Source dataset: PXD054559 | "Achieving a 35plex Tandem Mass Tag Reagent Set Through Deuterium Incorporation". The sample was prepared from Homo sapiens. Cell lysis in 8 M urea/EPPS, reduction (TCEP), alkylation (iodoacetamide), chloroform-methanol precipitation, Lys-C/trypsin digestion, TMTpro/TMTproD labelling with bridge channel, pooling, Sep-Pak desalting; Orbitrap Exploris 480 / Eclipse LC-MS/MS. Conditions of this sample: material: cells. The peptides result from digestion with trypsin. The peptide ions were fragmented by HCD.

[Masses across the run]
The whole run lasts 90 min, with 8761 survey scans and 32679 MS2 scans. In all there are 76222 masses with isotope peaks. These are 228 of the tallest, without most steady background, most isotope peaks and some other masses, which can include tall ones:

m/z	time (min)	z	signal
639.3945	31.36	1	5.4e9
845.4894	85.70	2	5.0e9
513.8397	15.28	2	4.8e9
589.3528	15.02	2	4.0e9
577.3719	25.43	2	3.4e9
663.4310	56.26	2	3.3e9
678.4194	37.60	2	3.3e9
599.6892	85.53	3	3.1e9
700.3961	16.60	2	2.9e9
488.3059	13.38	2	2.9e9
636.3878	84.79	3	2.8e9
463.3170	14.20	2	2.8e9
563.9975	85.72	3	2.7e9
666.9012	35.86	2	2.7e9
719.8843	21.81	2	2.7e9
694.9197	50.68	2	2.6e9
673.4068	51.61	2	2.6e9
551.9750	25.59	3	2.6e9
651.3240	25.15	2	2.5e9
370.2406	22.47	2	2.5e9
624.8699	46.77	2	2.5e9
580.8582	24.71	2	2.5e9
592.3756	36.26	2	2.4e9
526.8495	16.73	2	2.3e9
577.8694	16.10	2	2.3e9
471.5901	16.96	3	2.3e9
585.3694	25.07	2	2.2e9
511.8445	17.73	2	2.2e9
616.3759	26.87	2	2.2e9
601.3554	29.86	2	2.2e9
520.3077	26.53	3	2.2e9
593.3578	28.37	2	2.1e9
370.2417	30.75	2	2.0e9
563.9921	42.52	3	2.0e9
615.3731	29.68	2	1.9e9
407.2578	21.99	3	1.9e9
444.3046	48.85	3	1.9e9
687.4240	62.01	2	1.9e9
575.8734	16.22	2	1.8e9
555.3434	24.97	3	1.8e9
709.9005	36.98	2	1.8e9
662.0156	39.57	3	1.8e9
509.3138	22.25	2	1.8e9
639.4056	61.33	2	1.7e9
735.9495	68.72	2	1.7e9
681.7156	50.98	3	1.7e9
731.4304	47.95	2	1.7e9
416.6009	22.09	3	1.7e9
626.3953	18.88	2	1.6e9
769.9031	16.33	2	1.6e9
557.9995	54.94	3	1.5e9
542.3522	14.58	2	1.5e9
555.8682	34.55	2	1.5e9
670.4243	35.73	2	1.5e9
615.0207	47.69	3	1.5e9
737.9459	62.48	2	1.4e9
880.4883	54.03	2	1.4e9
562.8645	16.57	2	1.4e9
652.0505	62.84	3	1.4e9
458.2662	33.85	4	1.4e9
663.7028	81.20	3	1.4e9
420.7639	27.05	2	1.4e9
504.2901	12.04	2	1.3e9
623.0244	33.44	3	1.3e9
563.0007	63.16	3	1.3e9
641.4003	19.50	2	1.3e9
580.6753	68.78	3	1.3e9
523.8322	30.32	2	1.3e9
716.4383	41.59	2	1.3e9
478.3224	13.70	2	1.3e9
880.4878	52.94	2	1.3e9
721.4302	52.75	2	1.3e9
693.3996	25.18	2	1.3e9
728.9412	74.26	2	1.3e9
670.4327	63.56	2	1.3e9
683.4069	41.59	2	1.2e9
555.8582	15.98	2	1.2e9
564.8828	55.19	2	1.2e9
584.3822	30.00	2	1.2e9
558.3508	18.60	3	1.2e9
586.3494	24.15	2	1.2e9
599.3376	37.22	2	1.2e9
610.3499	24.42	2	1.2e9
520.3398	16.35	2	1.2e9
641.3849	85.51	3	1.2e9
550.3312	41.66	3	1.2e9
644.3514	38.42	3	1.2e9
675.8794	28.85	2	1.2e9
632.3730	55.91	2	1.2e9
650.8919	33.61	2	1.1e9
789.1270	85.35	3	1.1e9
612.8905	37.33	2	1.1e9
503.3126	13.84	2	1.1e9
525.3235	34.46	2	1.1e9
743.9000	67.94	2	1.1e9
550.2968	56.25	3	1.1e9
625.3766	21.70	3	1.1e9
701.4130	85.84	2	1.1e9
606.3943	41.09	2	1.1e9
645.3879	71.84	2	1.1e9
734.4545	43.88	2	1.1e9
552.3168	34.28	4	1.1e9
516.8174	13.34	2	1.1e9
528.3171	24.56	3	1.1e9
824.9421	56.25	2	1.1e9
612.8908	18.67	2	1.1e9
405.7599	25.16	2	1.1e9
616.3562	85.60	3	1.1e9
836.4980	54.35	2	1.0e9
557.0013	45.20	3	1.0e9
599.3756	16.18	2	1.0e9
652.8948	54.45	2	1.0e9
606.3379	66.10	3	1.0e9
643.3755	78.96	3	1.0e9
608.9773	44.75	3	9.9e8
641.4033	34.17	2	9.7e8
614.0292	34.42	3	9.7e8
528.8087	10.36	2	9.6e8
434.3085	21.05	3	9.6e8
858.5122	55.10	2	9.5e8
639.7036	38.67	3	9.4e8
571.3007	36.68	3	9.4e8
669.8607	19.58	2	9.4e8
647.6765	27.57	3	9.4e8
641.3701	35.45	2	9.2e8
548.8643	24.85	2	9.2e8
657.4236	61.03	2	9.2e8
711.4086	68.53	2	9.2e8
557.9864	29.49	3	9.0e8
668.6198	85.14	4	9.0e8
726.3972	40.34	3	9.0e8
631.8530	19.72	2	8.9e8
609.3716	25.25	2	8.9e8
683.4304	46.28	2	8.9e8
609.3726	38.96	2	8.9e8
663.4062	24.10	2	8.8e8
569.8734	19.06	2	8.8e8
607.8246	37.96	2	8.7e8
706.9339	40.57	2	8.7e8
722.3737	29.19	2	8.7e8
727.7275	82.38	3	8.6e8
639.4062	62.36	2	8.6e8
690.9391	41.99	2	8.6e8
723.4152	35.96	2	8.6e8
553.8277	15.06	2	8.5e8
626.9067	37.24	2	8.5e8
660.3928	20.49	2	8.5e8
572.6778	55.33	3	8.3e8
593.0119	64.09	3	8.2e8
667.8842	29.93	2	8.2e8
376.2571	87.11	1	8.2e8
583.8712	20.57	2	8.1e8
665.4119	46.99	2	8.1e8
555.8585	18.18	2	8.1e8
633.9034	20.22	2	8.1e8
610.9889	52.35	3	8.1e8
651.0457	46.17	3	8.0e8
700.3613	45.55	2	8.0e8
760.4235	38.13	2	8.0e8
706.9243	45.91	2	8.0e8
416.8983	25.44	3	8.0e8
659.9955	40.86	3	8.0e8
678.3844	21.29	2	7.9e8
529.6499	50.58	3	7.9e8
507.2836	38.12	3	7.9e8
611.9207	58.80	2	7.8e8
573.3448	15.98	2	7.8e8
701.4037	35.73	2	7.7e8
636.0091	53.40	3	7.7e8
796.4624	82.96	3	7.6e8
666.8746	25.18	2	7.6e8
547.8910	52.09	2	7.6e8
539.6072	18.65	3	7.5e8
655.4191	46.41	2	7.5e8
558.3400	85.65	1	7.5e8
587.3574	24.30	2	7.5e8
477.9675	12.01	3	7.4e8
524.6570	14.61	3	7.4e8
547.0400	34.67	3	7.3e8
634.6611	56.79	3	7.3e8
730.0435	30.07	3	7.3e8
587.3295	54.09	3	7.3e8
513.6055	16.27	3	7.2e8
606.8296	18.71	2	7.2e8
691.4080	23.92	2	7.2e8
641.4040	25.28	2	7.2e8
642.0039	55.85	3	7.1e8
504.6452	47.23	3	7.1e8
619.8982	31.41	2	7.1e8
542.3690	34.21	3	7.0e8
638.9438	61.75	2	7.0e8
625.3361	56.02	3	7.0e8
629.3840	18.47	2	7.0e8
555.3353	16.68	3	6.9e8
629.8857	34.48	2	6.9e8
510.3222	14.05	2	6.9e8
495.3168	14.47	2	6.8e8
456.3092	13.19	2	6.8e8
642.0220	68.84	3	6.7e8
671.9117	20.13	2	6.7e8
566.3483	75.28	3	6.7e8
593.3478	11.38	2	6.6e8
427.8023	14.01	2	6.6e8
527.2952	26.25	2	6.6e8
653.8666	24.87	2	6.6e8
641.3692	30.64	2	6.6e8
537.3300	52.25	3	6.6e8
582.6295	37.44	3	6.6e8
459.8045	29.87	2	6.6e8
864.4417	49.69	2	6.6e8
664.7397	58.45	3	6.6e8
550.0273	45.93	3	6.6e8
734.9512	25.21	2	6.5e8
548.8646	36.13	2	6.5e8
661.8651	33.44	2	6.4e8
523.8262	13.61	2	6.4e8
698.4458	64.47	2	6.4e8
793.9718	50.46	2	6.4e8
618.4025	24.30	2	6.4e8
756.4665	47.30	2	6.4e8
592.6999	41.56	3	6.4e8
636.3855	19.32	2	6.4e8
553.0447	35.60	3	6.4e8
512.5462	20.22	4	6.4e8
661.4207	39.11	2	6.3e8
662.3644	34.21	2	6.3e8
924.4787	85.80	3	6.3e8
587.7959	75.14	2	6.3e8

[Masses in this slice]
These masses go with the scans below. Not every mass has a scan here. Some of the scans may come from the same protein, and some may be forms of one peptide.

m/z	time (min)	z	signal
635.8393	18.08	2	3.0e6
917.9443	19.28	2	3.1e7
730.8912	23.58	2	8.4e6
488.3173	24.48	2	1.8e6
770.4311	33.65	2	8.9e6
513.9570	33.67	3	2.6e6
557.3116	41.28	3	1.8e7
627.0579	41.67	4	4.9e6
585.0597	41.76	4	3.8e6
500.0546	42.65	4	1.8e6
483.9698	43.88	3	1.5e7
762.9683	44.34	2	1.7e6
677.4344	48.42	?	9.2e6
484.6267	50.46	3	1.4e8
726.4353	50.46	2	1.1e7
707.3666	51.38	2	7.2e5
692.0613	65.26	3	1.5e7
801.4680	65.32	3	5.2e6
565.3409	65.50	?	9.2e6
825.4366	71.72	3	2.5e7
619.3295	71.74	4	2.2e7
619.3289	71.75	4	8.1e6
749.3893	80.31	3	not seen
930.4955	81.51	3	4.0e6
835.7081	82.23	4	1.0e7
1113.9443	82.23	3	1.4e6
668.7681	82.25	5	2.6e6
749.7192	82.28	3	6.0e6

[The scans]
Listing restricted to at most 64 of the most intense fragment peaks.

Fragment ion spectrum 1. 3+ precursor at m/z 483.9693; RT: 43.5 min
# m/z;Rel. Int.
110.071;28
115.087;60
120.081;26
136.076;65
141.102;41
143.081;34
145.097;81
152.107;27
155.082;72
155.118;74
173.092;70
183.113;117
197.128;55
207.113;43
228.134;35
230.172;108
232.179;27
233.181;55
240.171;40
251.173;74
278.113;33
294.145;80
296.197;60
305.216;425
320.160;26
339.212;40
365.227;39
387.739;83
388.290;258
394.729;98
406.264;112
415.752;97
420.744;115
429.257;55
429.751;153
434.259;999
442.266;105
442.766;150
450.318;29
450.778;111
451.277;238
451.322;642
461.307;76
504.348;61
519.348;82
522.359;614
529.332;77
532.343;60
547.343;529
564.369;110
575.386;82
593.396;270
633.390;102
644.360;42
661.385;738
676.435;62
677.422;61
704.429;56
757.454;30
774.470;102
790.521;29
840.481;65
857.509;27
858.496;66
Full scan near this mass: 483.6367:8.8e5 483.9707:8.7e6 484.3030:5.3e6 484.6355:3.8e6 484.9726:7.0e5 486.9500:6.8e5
Marked peaks: 451.322 y(1)+; 522.359 y(2)+; 593.396 y(3)+; 676.435 y(4)+; 434.259 b(1)+; 547.343 b(2)+; 661.385 b(3)+; 774.470 b(4)+; 857.509 b(5)+; 504.348 y(2)-H2O+; 575.386 y(3)-H2O+; 529.332 b(2)-H2O+; 644.360 b(3)-NH3+; 840.481 b(5)-NH3+; 406.264 a(1)+; 519.348 a(2)+; 633.390 a(3)+; 115.087 internal AA-CO; 143.081 internal AA; 155.082 internal T[Dehydrated]A; 197.128 internal IT[Dehydrated]; 228.134 internal LN; 305.216 tag ion
Plausible peptides:
1. [TMTpro]-ELNIT[Dehydrated]AAK[TMTpro] (confidence 0.90)
Source protein: Small ribosomal subunit protein eS7 (RPS7, P62081)

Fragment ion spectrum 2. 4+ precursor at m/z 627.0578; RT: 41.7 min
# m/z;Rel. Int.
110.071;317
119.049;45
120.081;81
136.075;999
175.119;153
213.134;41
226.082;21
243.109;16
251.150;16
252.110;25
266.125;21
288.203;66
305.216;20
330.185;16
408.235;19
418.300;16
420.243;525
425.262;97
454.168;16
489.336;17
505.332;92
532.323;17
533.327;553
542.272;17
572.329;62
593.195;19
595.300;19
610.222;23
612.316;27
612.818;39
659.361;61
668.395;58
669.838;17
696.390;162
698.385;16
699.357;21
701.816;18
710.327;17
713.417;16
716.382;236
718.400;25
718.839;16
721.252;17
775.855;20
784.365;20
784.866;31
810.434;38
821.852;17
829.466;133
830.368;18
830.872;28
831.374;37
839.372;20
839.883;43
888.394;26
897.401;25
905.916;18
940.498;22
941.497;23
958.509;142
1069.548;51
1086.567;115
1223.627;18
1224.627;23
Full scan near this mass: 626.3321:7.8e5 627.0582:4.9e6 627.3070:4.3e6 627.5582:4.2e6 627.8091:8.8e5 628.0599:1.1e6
Marked peaks: 175.119 y(1)+; 288.203 y(2)+; 425.262 y(3)+; 213.134 y(3)++; 572.329 y(4)+; 659.361 y(5)+; 330.185 y(5)++; 716.382 y(6)+; 829.466 y(7)+; 958.509 y(8)+; 1086.567 y(9)+; 1223.627 y(10)+; 612.316 y(10)++; 784.365 y(13)++; 420.243 b(1)+; 533.327 b(2)+; 696.390 b(3)+; 810.434 b(4)+; 710.327 b(9)++; 408.235 y(3)-NH3+; 699.357 y(6)-NH3+; 940.498 y(8)-H2O+; 1069.548 y(9)-NH3+; 775.855 y(13)-NH3++; 839.883 y(14)-NH3++; 701.816 b(9)-NH3++; 830.368 b(11)-NH3++; 505.332 a(2)+; 668.395 a(3)+; 243.109 internal NQ; 251.150 internal HI; 252.110 internal NH; 266.125 internal HQ; 110.071 H immonium; 120.081 F immonium; 136.075 Y immonium; 305.216 tag ion; 612.818 y(10)++ 13C; 784.866 y(13)++ 13C; 830.872 b(11)-NH3++ 13C; 831.374 b(11)-NH3++ 13C2; 941.497 y(8)-H2O+ 13C; 1224.627 y(10)+ 13C
Plausible peptides:
1. [TMTpro]-DLYNQDDNHQELGSFHIR (confidence 0.99)
Source protein: Vacuolar protein sorting-associated protein 16 homolog (VPS16, Q9H269)

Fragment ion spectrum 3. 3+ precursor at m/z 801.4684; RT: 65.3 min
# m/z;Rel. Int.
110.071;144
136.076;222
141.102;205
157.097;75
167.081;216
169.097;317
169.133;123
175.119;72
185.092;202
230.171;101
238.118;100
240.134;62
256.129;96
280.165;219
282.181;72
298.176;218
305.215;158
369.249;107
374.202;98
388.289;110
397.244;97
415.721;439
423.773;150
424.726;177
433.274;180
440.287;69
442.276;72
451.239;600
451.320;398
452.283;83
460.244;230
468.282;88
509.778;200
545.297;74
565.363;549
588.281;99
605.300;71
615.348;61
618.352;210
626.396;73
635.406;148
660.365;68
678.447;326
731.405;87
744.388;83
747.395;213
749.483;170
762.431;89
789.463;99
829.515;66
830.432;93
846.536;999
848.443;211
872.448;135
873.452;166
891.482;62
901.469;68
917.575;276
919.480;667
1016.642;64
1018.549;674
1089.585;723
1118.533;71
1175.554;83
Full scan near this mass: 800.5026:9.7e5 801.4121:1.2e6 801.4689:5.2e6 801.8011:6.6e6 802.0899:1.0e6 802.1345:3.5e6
Marked peaks: 451.320 y(1)+; 565.363 y(2)+; 678.447 y(3)+; 749.483 y(4)+; 846.536 y(5)+; 423.773 y(5)++; 917.575 y(6)+; 1016.642 y(7)+; 433.274 b(1)+; 618.352 b(3)+; 747.395 b(4)+; 848.443 b(5)+; 919.480 b(6)+; 1018.549 b(7)+; 1089.585 b(8)+; 829.515 y(5)-NH3+; 830.432 b(5)-H2O+; 901.469 b(6)-H2O+; 891.482 a(6)+; 141.102 internal AP-CO; 157.097 internal PS-CO; 167.081 internal PS-H2O; 169.097 internal AP; 185.092 internal PS; 238.118 internal APS-H2O; 240.134 internal APA; 256.129 internal APS; 280.165 internal PSL-H2O; 282.181 internal PAL; 298.176 internal PSL; 397.244 internal PSLV; 468.282 internal PSLVA; 305.215 tag ion
Plausible peptides:
1. [TMTpro]-QGQETAVAPSLVAPALNK[TMTpro] (confidence 0.99)
Source protein: Microtubule-associated protein RP/EB family member 1 (MAPRE1, Q15691)

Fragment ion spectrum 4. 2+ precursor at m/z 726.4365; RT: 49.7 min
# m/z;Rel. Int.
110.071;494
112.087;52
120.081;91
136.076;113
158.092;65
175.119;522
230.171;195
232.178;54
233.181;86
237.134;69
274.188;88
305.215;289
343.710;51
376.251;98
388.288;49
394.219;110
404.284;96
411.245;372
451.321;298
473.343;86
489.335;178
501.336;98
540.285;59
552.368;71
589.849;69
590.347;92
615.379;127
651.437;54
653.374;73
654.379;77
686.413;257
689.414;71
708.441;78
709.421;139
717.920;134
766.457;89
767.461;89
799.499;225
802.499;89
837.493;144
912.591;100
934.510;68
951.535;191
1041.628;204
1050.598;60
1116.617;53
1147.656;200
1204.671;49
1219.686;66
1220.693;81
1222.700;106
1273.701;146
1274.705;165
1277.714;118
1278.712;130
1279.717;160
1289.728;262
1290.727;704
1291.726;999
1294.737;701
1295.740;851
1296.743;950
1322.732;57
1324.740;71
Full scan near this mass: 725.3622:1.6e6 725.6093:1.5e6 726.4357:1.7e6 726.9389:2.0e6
Marked peaks: 175.119 y(1)+; 274.188 y(2)+; 411.245 y(3)+; 540.285 y(4)+; 653.374 y(5)+; 766.457 y(6)+; 837.493 y(7)+; 951.535 y(8)+; 1050.598 y(9)+; 501.336 b(2)+; 615.379 b(3)+; 686.413 b(4)+; 799.499 b(5)+; 912.591 b(6)+; 1041.628 b(7)+; 589.849 b(8)++; 158.092 y(1)-NH3+; 394.219 y(3)-NH3+; 934.510 y(8)-NH3+; 473.343 a(2)+; 717.920 prec-NH3++; 110.071 H immonium; 112.087 R-NH3 immonium; 305.215 tag ion; 590.347 b(8)++ 13C
Plausible peptides:
1. [TMTpro]-PVNAIIEHVR (confidence 0.99)
Source protein: Staphylococcal nuclease domain-containing protein 1 (SND1, Q7KZF4)

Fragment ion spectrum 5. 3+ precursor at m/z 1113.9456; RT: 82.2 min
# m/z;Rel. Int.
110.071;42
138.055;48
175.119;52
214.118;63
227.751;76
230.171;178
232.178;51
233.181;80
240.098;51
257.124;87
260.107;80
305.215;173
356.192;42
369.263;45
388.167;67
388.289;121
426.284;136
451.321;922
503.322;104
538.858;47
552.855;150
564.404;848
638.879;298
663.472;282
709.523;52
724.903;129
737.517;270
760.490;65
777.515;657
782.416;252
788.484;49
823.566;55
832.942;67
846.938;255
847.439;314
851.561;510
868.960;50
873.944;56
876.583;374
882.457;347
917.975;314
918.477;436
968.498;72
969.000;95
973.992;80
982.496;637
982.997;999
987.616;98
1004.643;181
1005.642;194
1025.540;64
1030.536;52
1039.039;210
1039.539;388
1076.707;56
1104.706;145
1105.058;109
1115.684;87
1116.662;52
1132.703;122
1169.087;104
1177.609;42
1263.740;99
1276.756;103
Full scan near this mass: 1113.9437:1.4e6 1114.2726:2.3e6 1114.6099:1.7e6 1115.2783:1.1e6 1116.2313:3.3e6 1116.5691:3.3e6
Marked peaks: 451.321 y(1)+; 564.404 y(2)+; 663.472 y(3)+; 777.515 y(4)+; 876.583 y(5)+; 1004.643 y(6)+; 1132.703 y(7)+; 1263.740 y(8)+; 737.517 b(1)+; 369.263 b(1)++; 851.561 b(2)+; 426.284 b(2)++; 1005.642 b(4)+; 503.322 b(4)++; 1104.706 b(5)+; 552.855 b(5)++; 1276.756 b(7)+; 638.879 b(7)++; 724.903 b(9)++; 782.416 b(10)++; 846.938 b(11)++; 882.457 b(12)++; 917.975 b(13)++; 982.496 b(14)++; 1039.039 b(15)++; 760.490 y(4)-NH3+; 1115.684 y(7)-NH3+; 987.616 b(4)-H2O+; 873.944 b(12)-NH3++; 973.992 b(14)-NH3++; 709.523 a(1)+; 823.566 a(2)+; 1076.707 a(5)+; 214.118 internal VN; 257.124 internal QQ; 260.107 internal MQ; 356.192 internal QQV; 388.167 internal MQQ; 305.215 tag ion; 847.439 b(11)++ 13C; 918.477 b(13)++ 13C; 982.997 b(14)++ 13C; 1039.539 b(15)++ 13C
Plausible peptides:
1. [TMTpro]-K[TMTpro]NPGVGN[Deamidated]GDDEAAELMQQVNVLK[TMTpro] (confidence 0.98)
Source protein: Microtubule-associated protein RP/EB family member 1 (MAPRE1, Q15691)

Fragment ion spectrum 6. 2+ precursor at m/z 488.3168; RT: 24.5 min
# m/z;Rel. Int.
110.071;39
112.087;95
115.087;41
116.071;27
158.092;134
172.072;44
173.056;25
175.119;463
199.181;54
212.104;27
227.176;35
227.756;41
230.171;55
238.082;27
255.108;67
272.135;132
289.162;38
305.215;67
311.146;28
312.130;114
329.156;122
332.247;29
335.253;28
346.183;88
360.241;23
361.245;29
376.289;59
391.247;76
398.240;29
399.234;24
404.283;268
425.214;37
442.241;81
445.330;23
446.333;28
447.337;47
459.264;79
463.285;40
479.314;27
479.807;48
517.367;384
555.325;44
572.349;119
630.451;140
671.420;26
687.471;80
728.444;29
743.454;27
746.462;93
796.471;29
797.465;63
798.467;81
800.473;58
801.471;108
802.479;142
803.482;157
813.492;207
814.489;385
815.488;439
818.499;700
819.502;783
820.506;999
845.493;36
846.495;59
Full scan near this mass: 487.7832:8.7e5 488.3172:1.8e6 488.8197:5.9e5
Marked peaks: none made
Plausible peptides: unknown

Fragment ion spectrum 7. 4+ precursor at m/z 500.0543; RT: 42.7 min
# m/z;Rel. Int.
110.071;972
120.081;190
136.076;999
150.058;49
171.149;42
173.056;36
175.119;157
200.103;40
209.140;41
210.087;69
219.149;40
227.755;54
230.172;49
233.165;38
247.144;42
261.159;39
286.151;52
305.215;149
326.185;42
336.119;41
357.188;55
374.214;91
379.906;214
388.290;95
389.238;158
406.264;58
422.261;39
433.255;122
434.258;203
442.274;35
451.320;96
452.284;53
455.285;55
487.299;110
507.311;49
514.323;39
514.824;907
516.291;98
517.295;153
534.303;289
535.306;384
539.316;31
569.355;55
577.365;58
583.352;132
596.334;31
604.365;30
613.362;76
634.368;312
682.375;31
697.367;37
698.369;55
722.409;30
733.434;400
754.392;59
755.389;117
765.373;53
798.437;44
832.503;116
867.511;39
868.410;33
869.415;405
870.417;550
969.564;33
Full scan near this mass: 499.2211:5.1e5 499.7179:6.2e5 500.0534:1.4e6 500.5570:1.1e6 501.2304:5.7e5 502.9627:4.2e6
Marked peaks: 175.119 y(1)+; 374.214 y(3)+; 487.299 y(4)+; 634.368 y(5)+; 733.434 y(6)+; 832.503 y(7)+; 969.564 y(8)+; 452.284 b(1)+; 539.316 b(2)+; 596.334 b(3)+; 514.824 b(4)++; 583.352 b(5)++; 389.238 b(5)+++; 422.261 b(6)+++; 455.285 b(7)+++; 286.151 y(2)-NH3+; 357.188 y(3)-NH3+; 200.103 internal AQ; 219.149 internal VF-CO; 233.165 internal FI-CO; 247.144 internal VF; 261.159 internal FI; 577.365 internal SGK[TMTpro]; 110.071 H immonium; 120.081 F immonium; 305.215 tag ion
Plausible peptides:
1. [TMTpro]-FSGK[TMTpro]HVVFIAQR (confidence 0.99)
Source protein: Small ribosomal subunit protein eS7 (RPS7, P62081)

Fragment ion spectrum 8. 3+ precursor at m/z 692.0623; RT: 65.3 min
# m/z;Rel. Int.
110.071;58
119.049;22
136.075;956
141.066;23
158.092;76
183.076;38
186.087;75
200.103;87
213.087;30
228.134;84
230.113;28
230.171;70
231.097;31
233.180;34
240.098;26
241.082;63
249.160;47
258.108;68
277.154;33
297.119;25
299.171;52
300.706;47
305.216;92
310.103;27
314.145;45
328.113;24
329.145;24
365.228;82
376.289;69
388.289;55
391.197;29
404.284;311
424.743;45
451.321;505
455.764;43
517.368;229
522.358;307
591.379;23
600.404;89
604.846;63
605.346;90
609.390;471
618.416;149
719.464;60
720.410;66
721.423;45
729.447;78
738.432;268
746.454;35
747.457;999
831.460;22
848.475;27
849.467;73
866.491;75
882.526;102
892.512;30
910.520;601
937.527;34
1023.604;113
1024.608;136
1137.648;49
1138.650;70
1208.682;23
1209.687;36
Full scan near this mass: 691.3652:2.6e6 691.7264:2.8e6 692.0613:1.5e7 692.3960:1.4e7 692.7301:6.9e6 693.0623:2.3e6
Marked peaks: 451.321 y(1)+; 522.358 y(2)+; 609.390 y(3)+; 738.432 y(4)+; 866.491 y(5)+; 937.527 y(6)+; 404.284 b(1)+; 517.368 b(2)+; 618.416 b(3)+; 747.457 b(4)+; 910.520 b(5)+; 1023.604 b(6)+; 1137.648 b(7)+; 1208.682 b(8)+; 591.379 y(3)-H2O+; 848.475 y(5)-H2O+; 849.467 y(5)-NH3+; 424.743 y(5)-H2O++; 600.404 b(3)-H2O+; 729.447 b(4)-H2O+; 892.512 b(5)-H2O+; 376.289 a(1)+; 719.464 a(4)+; 882.526 a(5)+; 158.092 internal NA-CO; 186.087 internal NA; 200.103 internal AQ; 213.087 internal TE-H2O; 228.134 internal LN; 230.113 internal QE-CO; 231.097 internal TE; 240.098 internal QE-H2O; 249.160 internal YL-CO; 258.108 internal QE; 277.154 internal YL; 299.171 internal LNA; 314.145 internal NAQ; 329.145 internal AQE; 391.197 internal YLN; 136.075 Y immonium; 305.216 tag ion; 1024.608 b(6)+ 13C
Plausible peptides:
1. [TMTpro]-VITEYLNAQESAK[TMTpro] (confidence 0.99)
Source protein: Staphylococcal nuclease domain-containing protein 1 (SND1, Q7KZF4)

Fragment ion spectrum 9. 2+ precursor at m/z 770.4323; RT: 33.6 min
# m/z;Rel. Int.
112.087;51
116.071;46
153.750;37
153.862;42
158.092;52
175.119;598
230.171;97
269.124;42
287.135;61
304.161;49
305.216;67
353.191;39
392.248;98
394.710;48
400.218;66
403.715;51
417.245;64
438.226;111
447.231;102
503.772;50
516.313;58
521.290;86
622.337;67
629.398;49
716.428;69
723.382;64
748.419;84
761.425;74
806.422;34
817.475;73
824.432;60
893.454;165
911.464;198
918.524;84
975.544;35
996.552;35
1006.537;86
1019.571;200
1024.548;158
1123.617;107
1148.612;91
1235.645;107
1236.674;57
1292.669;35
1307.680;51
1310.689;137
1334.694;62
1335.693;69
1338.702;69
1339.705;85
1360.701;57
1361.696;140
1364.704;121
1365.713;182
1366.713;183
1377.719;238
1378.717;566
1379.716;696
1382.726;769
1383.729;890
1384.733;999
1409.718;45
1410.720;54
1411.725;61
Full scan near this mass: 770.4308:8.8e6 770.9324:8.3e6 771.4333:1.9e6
Marked peaks: 175.119 y(1)+; 304.161 y(2)+; 417.245 y(3)+; 516.313 y(4)+; 629.398 y(5)+; 716.428 y(6)+; 817.475 y(7)+; 918.524 y(8)+; 1019.571 y(9)+; 1148.612 y(10)+; 392.248 b(1)+; 521.290 b(2)+; 622.337 b(3)+; 723.382 b(4)+; 824.432 b(5)+; 911.464 b(6)+; 1024.548 b(7)+; 1123.617 b(8)+; 158.092 y(1)-NH3+; 287.135 y(2)-NH3+; 400.218 y(3)-NH3+; 806.422 b(5)-H2O+; 893.454 b(6)-H2O+; 1006.537 b(7)-H2O+; 996.552 a(7)+; 761.425 prec-H2O++; 112.087 R-NH3 immonium; 305.216 tag ion
Plausible peptides:
1. [TMTpro]-SETTTSLVLER (confidence 0.99)
Source protein: Single-stranded DNA-binding protein, mitochondrial (SSBP1, Q04837)

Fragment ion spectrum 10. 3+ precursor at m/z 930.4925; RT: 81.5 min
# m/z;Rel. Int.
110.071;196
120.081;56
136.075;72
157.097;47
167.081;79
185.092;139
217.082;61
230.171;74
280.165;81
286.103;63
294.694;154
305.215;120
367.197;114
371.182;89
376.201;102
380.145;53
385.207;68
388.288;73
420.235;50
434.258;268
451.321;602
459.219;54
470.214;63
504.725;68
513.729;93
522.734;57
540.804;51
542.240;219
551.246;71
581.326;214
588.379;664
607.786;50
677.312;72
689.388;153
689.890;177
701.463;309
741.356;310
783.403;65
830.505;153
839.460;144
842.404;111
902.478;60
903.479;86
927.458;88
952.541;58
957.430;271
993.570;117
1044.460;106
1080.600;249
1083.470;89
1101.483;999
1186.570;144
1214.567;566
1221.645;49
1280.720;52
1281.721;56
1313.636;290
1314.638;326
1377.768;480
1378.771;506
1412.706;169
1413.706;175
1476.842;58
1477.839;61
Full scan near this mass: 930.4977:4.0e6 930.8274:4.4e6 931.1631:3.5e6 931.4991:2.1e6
Marked peaks: 451.321 y(1)+; 588.379 y(2)+; 294.694 y(2)++; 701.463 y(3)+; 830.505 y(4)+; 993.570 y(5)+; 1080.600 y(6)+; 540.804 y(6)++; 1280.720 y(8)+; 1377.768 y(9)+; 689.388 y(9)++; 1476.842 y(10)+; 434.258 b(1)+; 581.326 b(2)+; 741.356 b(3)+; 842.404 b(4)+; 957.430 b(5)+; 1044.460 b(6)+; 1101.483 b(7)+; 1214.567 b(8)+; 1313.636 b(9)+; 1412.706 b(10)+; 1083.470 b(7)-H2O+; 1186.570 a(8)+; 157.097 internal PS-CO; 167.081 internal PS-H2O; 185.092 internal PS; 217.082 internal TD; 380.145 internal SYE; 385.207 internal PSIS; 677.312 internal PSISYE; 110.071 H immonium; 120.081 F immonium; 136.075 Y immonium; 305.215 tag ion; 689.890 y(9)++ 13C; 1281.721 y(8)+ 13C; 1314.638 b(9)+ 13C; 1378.771 y(9)+ 13C; 1413.706 b(10)+ 13C; 1477.839 y(10)+ 13C
Plausible peptides:
1. [TMTpro]-EFC[Carbamidomethyl]TDSGLVVPSISYELHK[TMTpro] (confidence 0.99)
Source protein: Enhancer of mRNA-decapping protein 3 (EDC3, Q96F86)

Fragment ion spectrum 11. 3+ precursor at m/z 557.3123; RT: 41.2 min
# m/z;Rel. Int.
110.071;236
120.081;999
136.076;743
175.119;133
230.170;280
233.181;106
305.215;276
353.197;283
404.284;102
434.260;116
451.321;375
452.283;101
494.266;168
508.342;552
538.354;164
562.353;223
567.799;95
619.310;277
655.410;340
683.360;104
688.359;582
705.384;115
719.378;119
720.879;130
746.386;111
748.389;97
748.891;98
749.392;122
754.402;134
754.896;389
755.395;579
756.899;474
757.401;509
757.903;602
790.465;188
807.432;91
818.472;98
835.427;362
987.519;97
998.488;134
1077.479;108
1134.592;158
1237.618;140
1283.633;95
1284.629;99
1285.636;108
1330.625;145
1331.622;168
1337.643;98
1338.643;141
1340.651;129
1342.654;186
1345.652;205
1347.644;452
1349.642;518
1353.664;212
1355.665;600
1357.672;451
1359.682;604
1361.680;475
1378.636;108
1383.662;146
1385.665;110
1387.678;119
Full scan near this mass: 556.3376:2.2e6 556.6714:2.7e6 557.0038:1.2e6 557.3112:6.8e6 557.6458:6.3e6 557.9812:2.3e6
Marked peaks: 451.321 y(1)+; 508.342 y(2)+; 655.410 y(3)+; 818.472 y(4)+; 434.260 b(1)+; 705.384 b(3)+; 353.197 b(3)++; 688.359 b(3)-NH3+; 835.427 b(4)-NH3+; 998.488 b(5)-NH3+; 120.081 F immonium; 136.076 Y immonium; 305.215 tag ion
Plausible peptides:
1. [TMTpro]-ERDFYFGK[TMTpro] (confidence 0.99)
Source protein: Microtubule-associated protein RP/EB family member 1 (MAPRE1, Q15691) (or a close relative)

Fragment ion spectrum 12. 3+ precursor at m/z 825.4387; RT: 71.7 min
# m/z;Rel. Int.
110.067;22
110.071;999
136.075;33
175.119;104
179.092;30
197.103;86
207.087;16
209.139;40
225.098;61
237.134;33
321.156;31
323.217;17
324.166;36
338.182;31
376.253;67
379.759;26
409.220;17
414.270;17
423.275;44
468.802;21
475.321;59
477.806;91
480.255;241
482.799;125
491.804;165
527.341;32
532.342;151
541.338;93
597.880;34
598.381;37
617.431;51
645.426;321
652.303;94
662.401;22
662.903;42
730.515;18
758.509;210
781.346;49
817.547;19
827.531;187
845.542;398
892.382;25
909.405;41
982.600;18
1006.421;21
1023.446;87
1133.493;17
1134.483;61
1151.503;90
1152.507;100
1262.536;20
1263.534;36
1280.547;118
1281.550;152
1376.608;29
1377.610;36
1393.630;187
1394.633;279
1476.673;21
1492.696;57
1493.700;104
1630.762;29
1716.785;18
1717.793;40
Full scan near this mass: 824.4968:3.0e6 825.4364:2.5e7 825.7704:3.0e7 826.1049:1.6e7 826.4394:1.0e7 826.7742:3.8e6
Marked peaks: 175.119 y(1)+; 338.182 y(2)+; 409.220 y(3)+; 480.255 y(4)+; 652.303 y(6)+; 781.346 y(7)+; 909.405 y(8)+; 1023.446 y(9)+; 1151.503 y(10)+; 1280.547 y(11)+; 1393.630 y(12)+; 1492.696 y(13)+; 1716.785 y(15)+; 376.253 b(1)+; 475.321 b(2)+; 532.342 b(3)+; 645.426 b(4)+; 758.509 b(5)+; 845.542 b(6)+; 982.600 b(7)+; 491.804 b(7)++; 541.338 b(8)++; 597.880 b(9)++; 662.401 b(10)++; 321.156 y(2)-NH3+; 892.382 y(8)-NH3+; 1006.421 y(9)-NH3+; 1133.493 y(10)-H2O+; 1134.483 y(10)-NH3+; 1262.536 y(11)-H2O+; 1263.534 y(11)-NH3+; 1376.608 y(12)-NH3+; 827.531 b(6)-H2O+; 482.799 b(7)-H2O++; 617.431 a(4)+; 730.515 a(5)+; 817.547 a(6)+; 197.103 internal SH-CO; 207.087 internal SH-H2O; 209.139 internal HV-CO; 225.098 internal SH; 237.134 internal HV; 324.166 internal SHV; 110.071 H immonium; 136.075 Y immonium; 598.381 b(9)++ 13C; 1152.507 y(10)+ 13C; 1281.550 y(11)+ 13C; 1377.610 y(12)-NH3+ 13C; 1394.633 y(12)+ 13C
Plausible peptides:
1. [TMTpro]-AVGLISHVLEQNQEGDAAYR (confidence 0.99)
Source protein: Methylglutaconyl-CoA hydratase, mitochondrial (AUH, Q13825)

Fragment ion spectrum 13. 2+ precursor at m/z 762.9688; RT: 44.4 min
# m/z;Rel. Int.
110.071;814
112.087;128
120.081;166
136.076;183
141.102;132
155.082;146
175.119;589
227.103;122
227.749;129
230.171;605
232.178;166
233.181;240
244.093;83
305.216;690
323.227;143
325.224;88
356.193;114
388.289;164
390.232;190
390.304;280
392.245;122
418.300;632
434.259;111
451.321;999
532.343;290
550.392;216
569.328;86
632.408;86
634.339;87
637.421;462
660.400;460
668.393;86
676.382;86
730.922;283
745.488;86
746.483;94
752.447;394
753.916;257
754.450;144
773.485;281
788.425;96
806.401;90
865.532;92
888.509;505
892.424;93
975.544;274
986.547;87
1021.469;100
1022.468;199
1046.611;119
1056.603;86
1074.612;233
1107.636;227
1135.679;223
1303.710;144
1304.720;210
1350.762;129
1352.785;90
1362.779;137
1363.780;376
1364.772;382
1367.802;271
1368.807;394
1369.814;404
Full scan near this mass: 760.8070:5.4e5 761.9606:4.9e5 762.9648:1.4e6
Marked peaks: 451.321 y(1)+; 550.392 y(2)+; 637.421 y(3)+; 752.447 y(4)+; 865.532 y(5)+; 1107.636 y(7)+; 418.300 b(1)+; 532.343 b(2)+; 660.400 b(3)+; 773.485 b(4)+; 888.509 b(5)+; 975.544 b(6)+; 1074.612 b(7)+; 1056.603 b(7)-H2O+; 390.304 a(1)+; 632.408 a(3)+; 745.488 a(4)+; 1046.611 a(7)+; 754.450 prec-NH3++; 356.193 internal NQI; 305.216 tag ion
Plausible peptides:
1. [TMTpro]-LNQIDSVK[TMTpro] (confidence 0.99)
Source protein: Alpha-2-HS-glycoprotein (AHSG, P12763, Bos taurus), a common contaminant

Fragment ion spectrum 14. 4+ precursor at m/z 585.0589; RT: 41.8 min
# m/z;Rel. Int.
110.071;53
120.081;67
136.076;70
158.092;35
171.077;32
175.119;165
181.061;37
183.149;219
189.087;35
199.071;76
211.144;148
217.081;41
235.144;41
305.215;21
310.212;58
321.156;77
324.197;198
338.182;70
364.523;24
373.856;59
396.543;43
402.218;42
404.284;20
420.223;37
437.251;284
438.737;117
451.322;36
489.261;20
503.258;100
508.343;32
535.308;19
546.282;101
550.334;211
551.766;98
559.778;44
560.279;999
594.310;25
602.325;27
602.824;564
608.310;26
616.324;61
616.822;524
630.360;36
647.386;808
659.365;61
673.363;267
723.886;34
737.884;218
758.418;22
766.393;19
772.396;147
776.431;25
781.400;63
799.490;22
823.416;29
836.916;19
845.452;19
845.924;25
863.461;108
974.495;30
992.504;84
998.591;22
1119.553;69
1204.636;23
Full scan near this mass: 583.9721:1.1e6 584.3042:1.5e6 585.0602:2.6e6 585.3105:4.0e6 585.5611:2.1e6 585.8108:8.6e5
Marked peaks: 175.119 y(1)+; 338.182 y(2)+; 437.251 y(3)+; 550.334 y(4)+; 647.386 y(5)+; 324.197 y(5)++; 776.431 y(6)+; 863.461 y(7)+; 992.504 y(8)+; 438.737 b(4)++; 503.258 b(5)++; 1119.553 b(6)+; 560.279 b(6)++; 373.856 b(6)+++; 616.822 b(7)++; 673.363 b(8)++; 737.884 b(9)++; 781.400 b(10)++; 845.924 b(11)++; 158.092 y(1)-NH3+; 321.156 y(2)-NH3+; 420.223 y(3)-NH3+; 630.360 y(5)-NH3+; 758.418 y(6)-H2O+; 845.452 y(7)-H2O+; 974.495 y(8)-H2O+; 551.766 b(6)-NH3++; 608.310 b(7)-NH3++; 772.396 b(10)-H2O++; 836.916 b(11)-H2O++; 183.149 internal PI-CO; 189.087 internal ES-CO; 199.071 internal ES-H2O; 211.144 internal PI; 217.081 internal ES; 310.212 internal PIV; 110.071 H immonium; 136.076 Y immonium; 305.215 tag ion
Plausible peptides:
1. [TMTpro]-YRHDENILESEPIVYR (confidence 0.99)
Source protein: Enhancer of mRNA-decapping protein 3 (EDC3, Q96F86)

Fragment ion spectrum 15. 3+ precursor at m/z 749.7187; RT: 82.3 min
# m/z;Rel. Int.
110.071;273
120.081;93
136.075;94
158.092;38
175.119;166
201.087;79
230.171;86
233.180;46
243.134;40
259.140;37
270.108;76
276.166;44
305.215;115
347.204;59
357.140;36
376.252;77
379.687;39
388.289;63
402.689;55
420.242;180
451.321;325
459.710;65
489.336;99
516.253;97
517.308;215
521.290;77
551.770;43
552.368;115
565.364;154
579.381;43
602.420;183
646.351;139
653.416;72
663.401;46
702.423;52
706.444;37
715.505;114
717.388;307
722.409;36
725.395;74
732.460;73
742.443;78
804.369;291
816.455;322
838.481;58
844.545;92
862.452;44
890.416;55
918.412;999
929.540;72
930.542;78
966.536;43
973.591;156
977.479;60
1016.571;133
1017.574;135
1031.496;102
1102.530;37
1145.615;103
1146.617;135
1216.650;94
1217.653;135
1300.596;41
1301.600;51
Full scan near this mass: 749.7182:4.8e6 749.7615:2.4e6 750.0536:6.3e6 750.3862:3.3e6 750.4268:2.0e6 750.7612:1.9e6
Marked peaks: 175.119 y(1)+; 276.166 y(2)+; 347.204 y(3)+; 517.308 y(5)+; 646.351 y(6)+; 717.388 y(7)+; 816.455 y(8)+; 929.540 y(9)+; 1016.571 y(10)+; 1145.615 y(11)+; 1216.650 y(12)+; 420.242 b(1)+; 521.290 b(2)+; 804.369 b(5)+; 918.412 b(6)+; 1031.496 b(7)+; 1102.530 b(8)+; 158.092 y(1)-NH3+; 259.140 y(2)-NH3+; 1300.596 b(10)-H2O+; 890.416 a(6)+; 201.087 internal AE; 305.215 tag ion; 930.542 y(9)+ 13C; 1017.574 y(10)+ 13C; 1146.617 y(11)+ 13C; 1217.653 y(12)+ 13C; 1301.600 b(10)-H2O+ 13C
Plausible peptides:
1. [TMTpro]-DTN[Ammonia-loss]GENIAESLVAEGLATR (confidence 0.70)
Source protein: Staphylococcal nuclease domain-containing protein 1 (SND1, Q7KZF4), if the peptide is right

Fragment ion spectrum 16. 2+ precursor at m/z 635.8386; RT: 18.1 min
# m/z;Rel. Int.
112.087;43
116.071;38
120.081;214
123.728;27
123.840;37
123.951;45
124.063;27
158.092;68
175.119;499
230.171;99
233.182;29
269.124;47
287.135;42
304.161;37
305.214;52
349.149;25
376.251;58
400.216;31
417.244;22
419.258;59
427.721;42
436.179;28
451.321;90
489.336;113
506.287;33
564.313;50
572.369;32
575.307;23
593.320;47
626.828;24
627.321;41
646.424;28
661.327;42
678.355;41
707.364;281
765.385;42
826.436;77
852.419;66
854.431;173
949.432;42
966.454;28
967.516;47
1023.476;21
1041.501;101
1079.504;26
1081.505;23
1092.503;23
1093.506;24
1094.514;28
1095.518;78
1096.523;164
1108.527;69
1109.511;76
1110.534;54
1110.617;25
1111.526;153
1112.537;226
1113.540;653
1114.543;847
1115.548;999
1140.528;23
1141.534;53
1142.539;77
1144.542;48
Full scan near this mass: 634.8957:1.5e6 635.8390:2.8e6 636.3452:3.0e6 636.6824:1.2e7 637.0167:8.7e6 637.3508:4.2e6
Marked peaks: 175.119 y(1)+; 304.161 y(2)+; 417.244 y(3)+; 564.313 y(4)+; 678.355 y(5)+; 765.385 y(6)+; 852.419 y(7)+; 419.258 b(1)+; 506.287 b(2)+; 593.320 b(3)+; 707.364 b(4)+; 854.431 b(5)+; 967.516 b(6)+; 158.092 y(1)-NH3+; 287.135 y(2)-NH3+; 400.216 y(3)-NH3+; 661.327 y(5)-NH3+; 575.307 b(3)-H2O+; 826.436 a(5)+; 626.828 prec-H2O++; 627.321 prec-NH3++; 349.149 internal SNF; 436.179 internal SSNF; 112.087 R-NH3 immonium; 120.081 F immonium; 305.214 tag ion
Plausible peptides:
1. [TMTpro]-NSSNFIER (confidence 0.99)
Source protein: Zinc finger MYM-type protein 2 (ZMYM2, Q9UBW7)

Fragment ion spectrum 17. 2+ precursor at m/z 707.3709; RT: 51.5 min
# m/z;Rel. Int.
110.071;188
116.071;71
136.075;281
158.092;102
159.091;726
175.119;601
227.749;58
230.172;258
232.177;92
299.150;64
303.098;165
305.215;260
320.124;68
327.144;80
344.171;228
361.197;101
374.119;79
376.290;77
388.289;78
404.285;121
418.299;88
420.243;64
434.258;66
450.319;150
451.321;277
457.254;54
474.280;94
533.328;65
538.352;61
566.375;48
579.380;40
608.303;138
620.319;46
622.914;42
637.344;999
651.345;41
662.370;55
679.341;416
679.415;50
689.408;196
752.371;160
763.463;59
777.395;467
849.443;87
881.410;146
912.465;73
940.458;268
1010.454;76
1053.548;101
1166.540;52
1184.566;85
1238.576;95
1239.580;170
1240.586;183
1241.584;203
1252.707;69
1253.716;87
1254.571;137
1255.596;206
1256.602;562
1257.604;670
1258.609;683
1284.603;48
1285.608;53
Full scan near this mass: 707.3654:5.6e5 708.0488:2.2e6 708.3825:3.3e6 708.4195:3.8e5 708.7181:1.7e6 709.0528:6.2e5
Marked peaks: 175.119 y(1)+; 361.197 y(2)+; 474.280 y(3)+; 637.344 y(4)+; 752.371 y(5)+; 881.410 y(6)+; 1010.454 y(7)+; 404.285 b(1)+; 533.328 b(2)+; 662.370 b(3)+; 777.395 b(4)+; 940.458 b(5)+; 1053.548 b(6)+; 158.092 y(1)-NH3+; 344.171 y(2)-NH3+; 457.254 y(3)-NH3+; 620.319 y(4)-NH3+; 376.290 a(1)+; 912.465 a(5)+; 374.119 internal EED; 136.075 Y immonium; 159.091 W immonium; 305.215 tag ion
Plausible peptides:
1. [TMTpro]-VEEDYLWR (confidence 0.99)
Source protein: Zinc finger MYM-type protein 2 (ZMYM2, Q9UBW7)

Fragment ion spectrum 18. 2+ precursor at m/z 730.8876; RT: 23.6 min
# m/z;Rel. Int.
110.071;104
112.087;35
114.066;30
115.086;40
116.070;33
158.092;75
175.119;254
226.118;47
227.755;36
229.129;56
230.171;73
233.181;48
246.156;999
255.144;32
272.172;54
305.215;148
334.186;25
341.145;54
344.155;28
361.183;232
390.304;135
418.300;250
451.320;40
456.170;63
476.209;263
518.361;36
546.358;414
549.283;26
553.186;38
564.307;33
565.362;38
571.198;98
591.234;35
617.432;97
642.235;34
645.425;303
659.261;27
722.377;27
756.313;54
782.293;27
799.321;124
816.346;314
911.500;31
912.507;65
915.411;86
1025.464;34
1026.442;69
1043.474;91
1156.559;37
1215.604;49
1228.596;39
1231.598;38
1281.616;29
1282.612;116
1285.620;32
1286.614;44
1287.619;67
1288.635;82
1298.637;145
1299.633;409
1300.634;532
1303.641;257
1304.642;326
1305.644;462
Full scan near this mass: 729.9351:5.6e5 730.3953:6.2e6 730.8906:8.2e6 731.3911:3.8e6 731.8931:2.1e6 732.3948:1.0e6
Marked peaks: 175.119 y(1)+; 246.156 y(2)+; 361.183 y(3)+; 476.209 y(4)+; 591.234 y(5)+; 816.346 y(7)+; 915.411 y(8)+; 1043.474 y(9)+; 418.300 b(1)+; 546.358 b(2)+; 645.425 b(3)+; 158.092 y(1)-NH3+; 229.129 y(2)-NH3+; 344.155 y(3)-NH3+; 799.321 y(7)-NH3+; 1025.464 y(9)-H2O+; 1026.442 y(9)-NH3+; 390.304 a(1)+; 518.361 a(2)+; 617.432 a(3)+; 722.377 prec-NH3++; 226.118 internal PQ; 341.145 internal PQD; 456.170 internal PQDD; 571.198 internal PQDDD; 642.235 internal PQDDDA; 112.087 R-NH3 immonium; 305.215 tag ion
Plausible peptides:
1. [TMTpro]-IQVPQDDDAR (confidence 0.99)
Source protein: Staphylococcal nuclease domain-containing protein 1 (SND1, Q7KZF4)

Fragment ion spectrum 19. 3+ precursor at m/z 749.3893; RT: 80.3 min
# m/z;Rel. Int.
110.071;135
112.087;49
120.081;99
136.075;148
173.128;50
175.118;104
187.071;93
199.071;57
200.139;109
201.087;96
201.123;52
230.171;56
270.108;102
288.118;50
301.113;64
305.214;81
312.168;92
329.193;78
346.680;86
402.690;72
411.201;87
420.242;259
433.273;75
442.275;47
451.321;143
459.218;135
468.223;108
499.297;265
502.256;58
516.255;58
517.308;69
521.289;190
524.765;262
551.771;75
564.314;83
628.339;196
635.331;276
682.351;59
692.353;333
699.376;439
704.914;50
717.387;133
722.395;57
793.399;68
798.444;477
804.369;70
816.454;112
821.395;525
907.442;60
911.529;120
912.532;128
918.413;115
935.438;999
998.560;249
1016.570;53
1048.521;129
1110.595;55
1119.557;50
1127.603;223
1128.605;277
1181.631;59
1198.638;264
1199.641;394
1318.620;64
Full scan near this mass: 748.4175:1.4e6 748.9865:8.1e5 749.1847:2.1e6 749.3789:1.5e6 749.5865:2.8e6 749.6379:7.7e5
Marked peaks: none made
Plausible peptides: no reliable match

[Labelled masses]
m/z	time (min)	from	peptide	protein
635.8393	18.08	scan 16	[TMTpro]-NSSNFIER	ZMYM2
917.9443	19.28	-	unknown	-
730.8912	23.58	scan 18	[TMTpro]-IQVPQDDDAR	SND1
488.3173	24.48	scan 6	unknown	-
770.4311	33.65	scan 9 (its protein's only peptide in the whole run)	[TMTpro]-SETTTSLVLER	SSBP1 (rests on one peptide)
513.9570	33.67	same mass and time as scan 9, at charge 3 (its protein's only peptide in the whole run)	[TMTpro]-SETTTSLVLER	SSBP1 (rests on one peptide)
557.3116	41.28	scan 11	[TMTpro]-ERDFYFGK[TMTpro]	MAPRE1 (or a close relative)
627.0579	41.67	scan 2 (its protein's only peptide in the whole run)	[TMTpro]-DLYNQDDNHQELGSFHIR	VPS16 (rests on one peptide)
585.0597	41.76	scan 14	[TMTpro]-YRHDENILESEPIVYR	EDC3
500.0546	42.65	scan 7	[TMTpro]-FSGK[TMTpro]HVVFIAQR	RPS7
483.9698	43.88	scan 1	[TMTpro]-ELNIT[Dehydrated]AAK[TMTpro]	RPS7
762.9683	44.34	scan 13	[TMTpro]-LNQIDSVK[TMTpro]	AHSG of Bos taurus, a contaminant
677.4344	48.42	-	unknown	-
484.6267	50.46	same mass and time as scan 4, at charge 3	[TMTpro]-PVNAIIEHVR	SND1
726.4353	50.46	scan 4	[TMTpro]-PVNAIIEHVR	SND1
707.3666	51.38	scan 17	[TMTpro]-VEEDYLWR	ZMYM2
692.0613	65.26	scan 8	[TMTpro]-VITEYLNAQESAK[TMTpro]	SND1
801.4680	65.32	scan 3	[TMTpro]-QGQETAVAPSLVAPALNK[TMTpro]	MAPRE1
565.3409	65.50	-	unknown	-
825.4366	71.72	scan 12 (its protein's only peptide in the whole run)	[TMTpro]-AVGLISHVLEQNQEGDAAYR	AUH (rests on one peptide)
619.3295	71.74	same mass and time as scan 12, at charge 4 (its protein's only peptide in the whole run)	[TMTpro]-AVGLISHVLEQNQEGDAAYR	AUH (rests on one peptide)
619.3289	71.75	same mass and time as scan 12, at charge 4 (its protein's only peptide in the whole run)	[TMTpro]-AVGLISHVLEQNQEGDAAYR	AUH (rests on one peptide)
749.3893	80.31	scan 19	unknown	-
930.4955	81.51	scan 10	[TMTpro]-EFC[Carbamidomethyl]TDSGLVVPSISYELHK[TMTpro]	EDC3
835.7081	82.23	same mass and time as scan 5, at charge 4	[TMTpro]-K[TMTpro]NPGVGN[Deamidated]GDDEAAELMQQVNVLK[TMTpro]	MAPRE1
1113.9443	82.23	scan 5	[TMTpro]-K[TMTpro]NPGVGN[Deamidated]GDDEAAELMQQVNVLK[TMTpro]	MAPRE1
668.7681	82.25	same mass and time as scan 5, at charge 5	[TMTpro]-K[TMTpro]NPGVGN[Deamidated]GDDEAAELMQQVNVLK[TMTpro]	MAPRE1
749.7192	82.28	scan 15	[TMTpro]-DTN[Ammonia-loss]GENIAESLVAEGLATR (uncertain)	SND1, if the peptide is right

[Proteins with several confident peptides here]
- Scans 1 and 7: 2 peptides of Small ribosomal subunit protein eS7 (RPS7, P62081). These scans cover residues 42-49 and 87-98 of its 194 residues.
- Scans 3, 5 and 11: 3 peptides of Microtubule-associated protein RP/EB family member 1 (MAPRE1, Q15691). These scans cover residues 131-148, 182-204 and 213-220 of its 268 residues. 1 of the peptides could also come from a close relative.
- Scans 4, 8 and 18: 3 peptides of Staphylococcal nuclease domain-containing protein 1 (SND1, Q7KZF4). These scans cover residues 194-203, 801-810 and 874-886 of its 910 residues. Scan 15 may belong here too.
- Scans 10 and 14: 2 peptides of Enhancer of mRNA-decapping protein 3 (EDC3, Q96F86). These scans cover residues 244-259 and 270-288 of its 508 residues.
- Scans 16 and 17: 2 peptides of Zinc finger MYM-type protein 2 (ZMYM2, Q9UBW7). These scans cover residues 134-141 and 1196-1203 of its 1377 residues.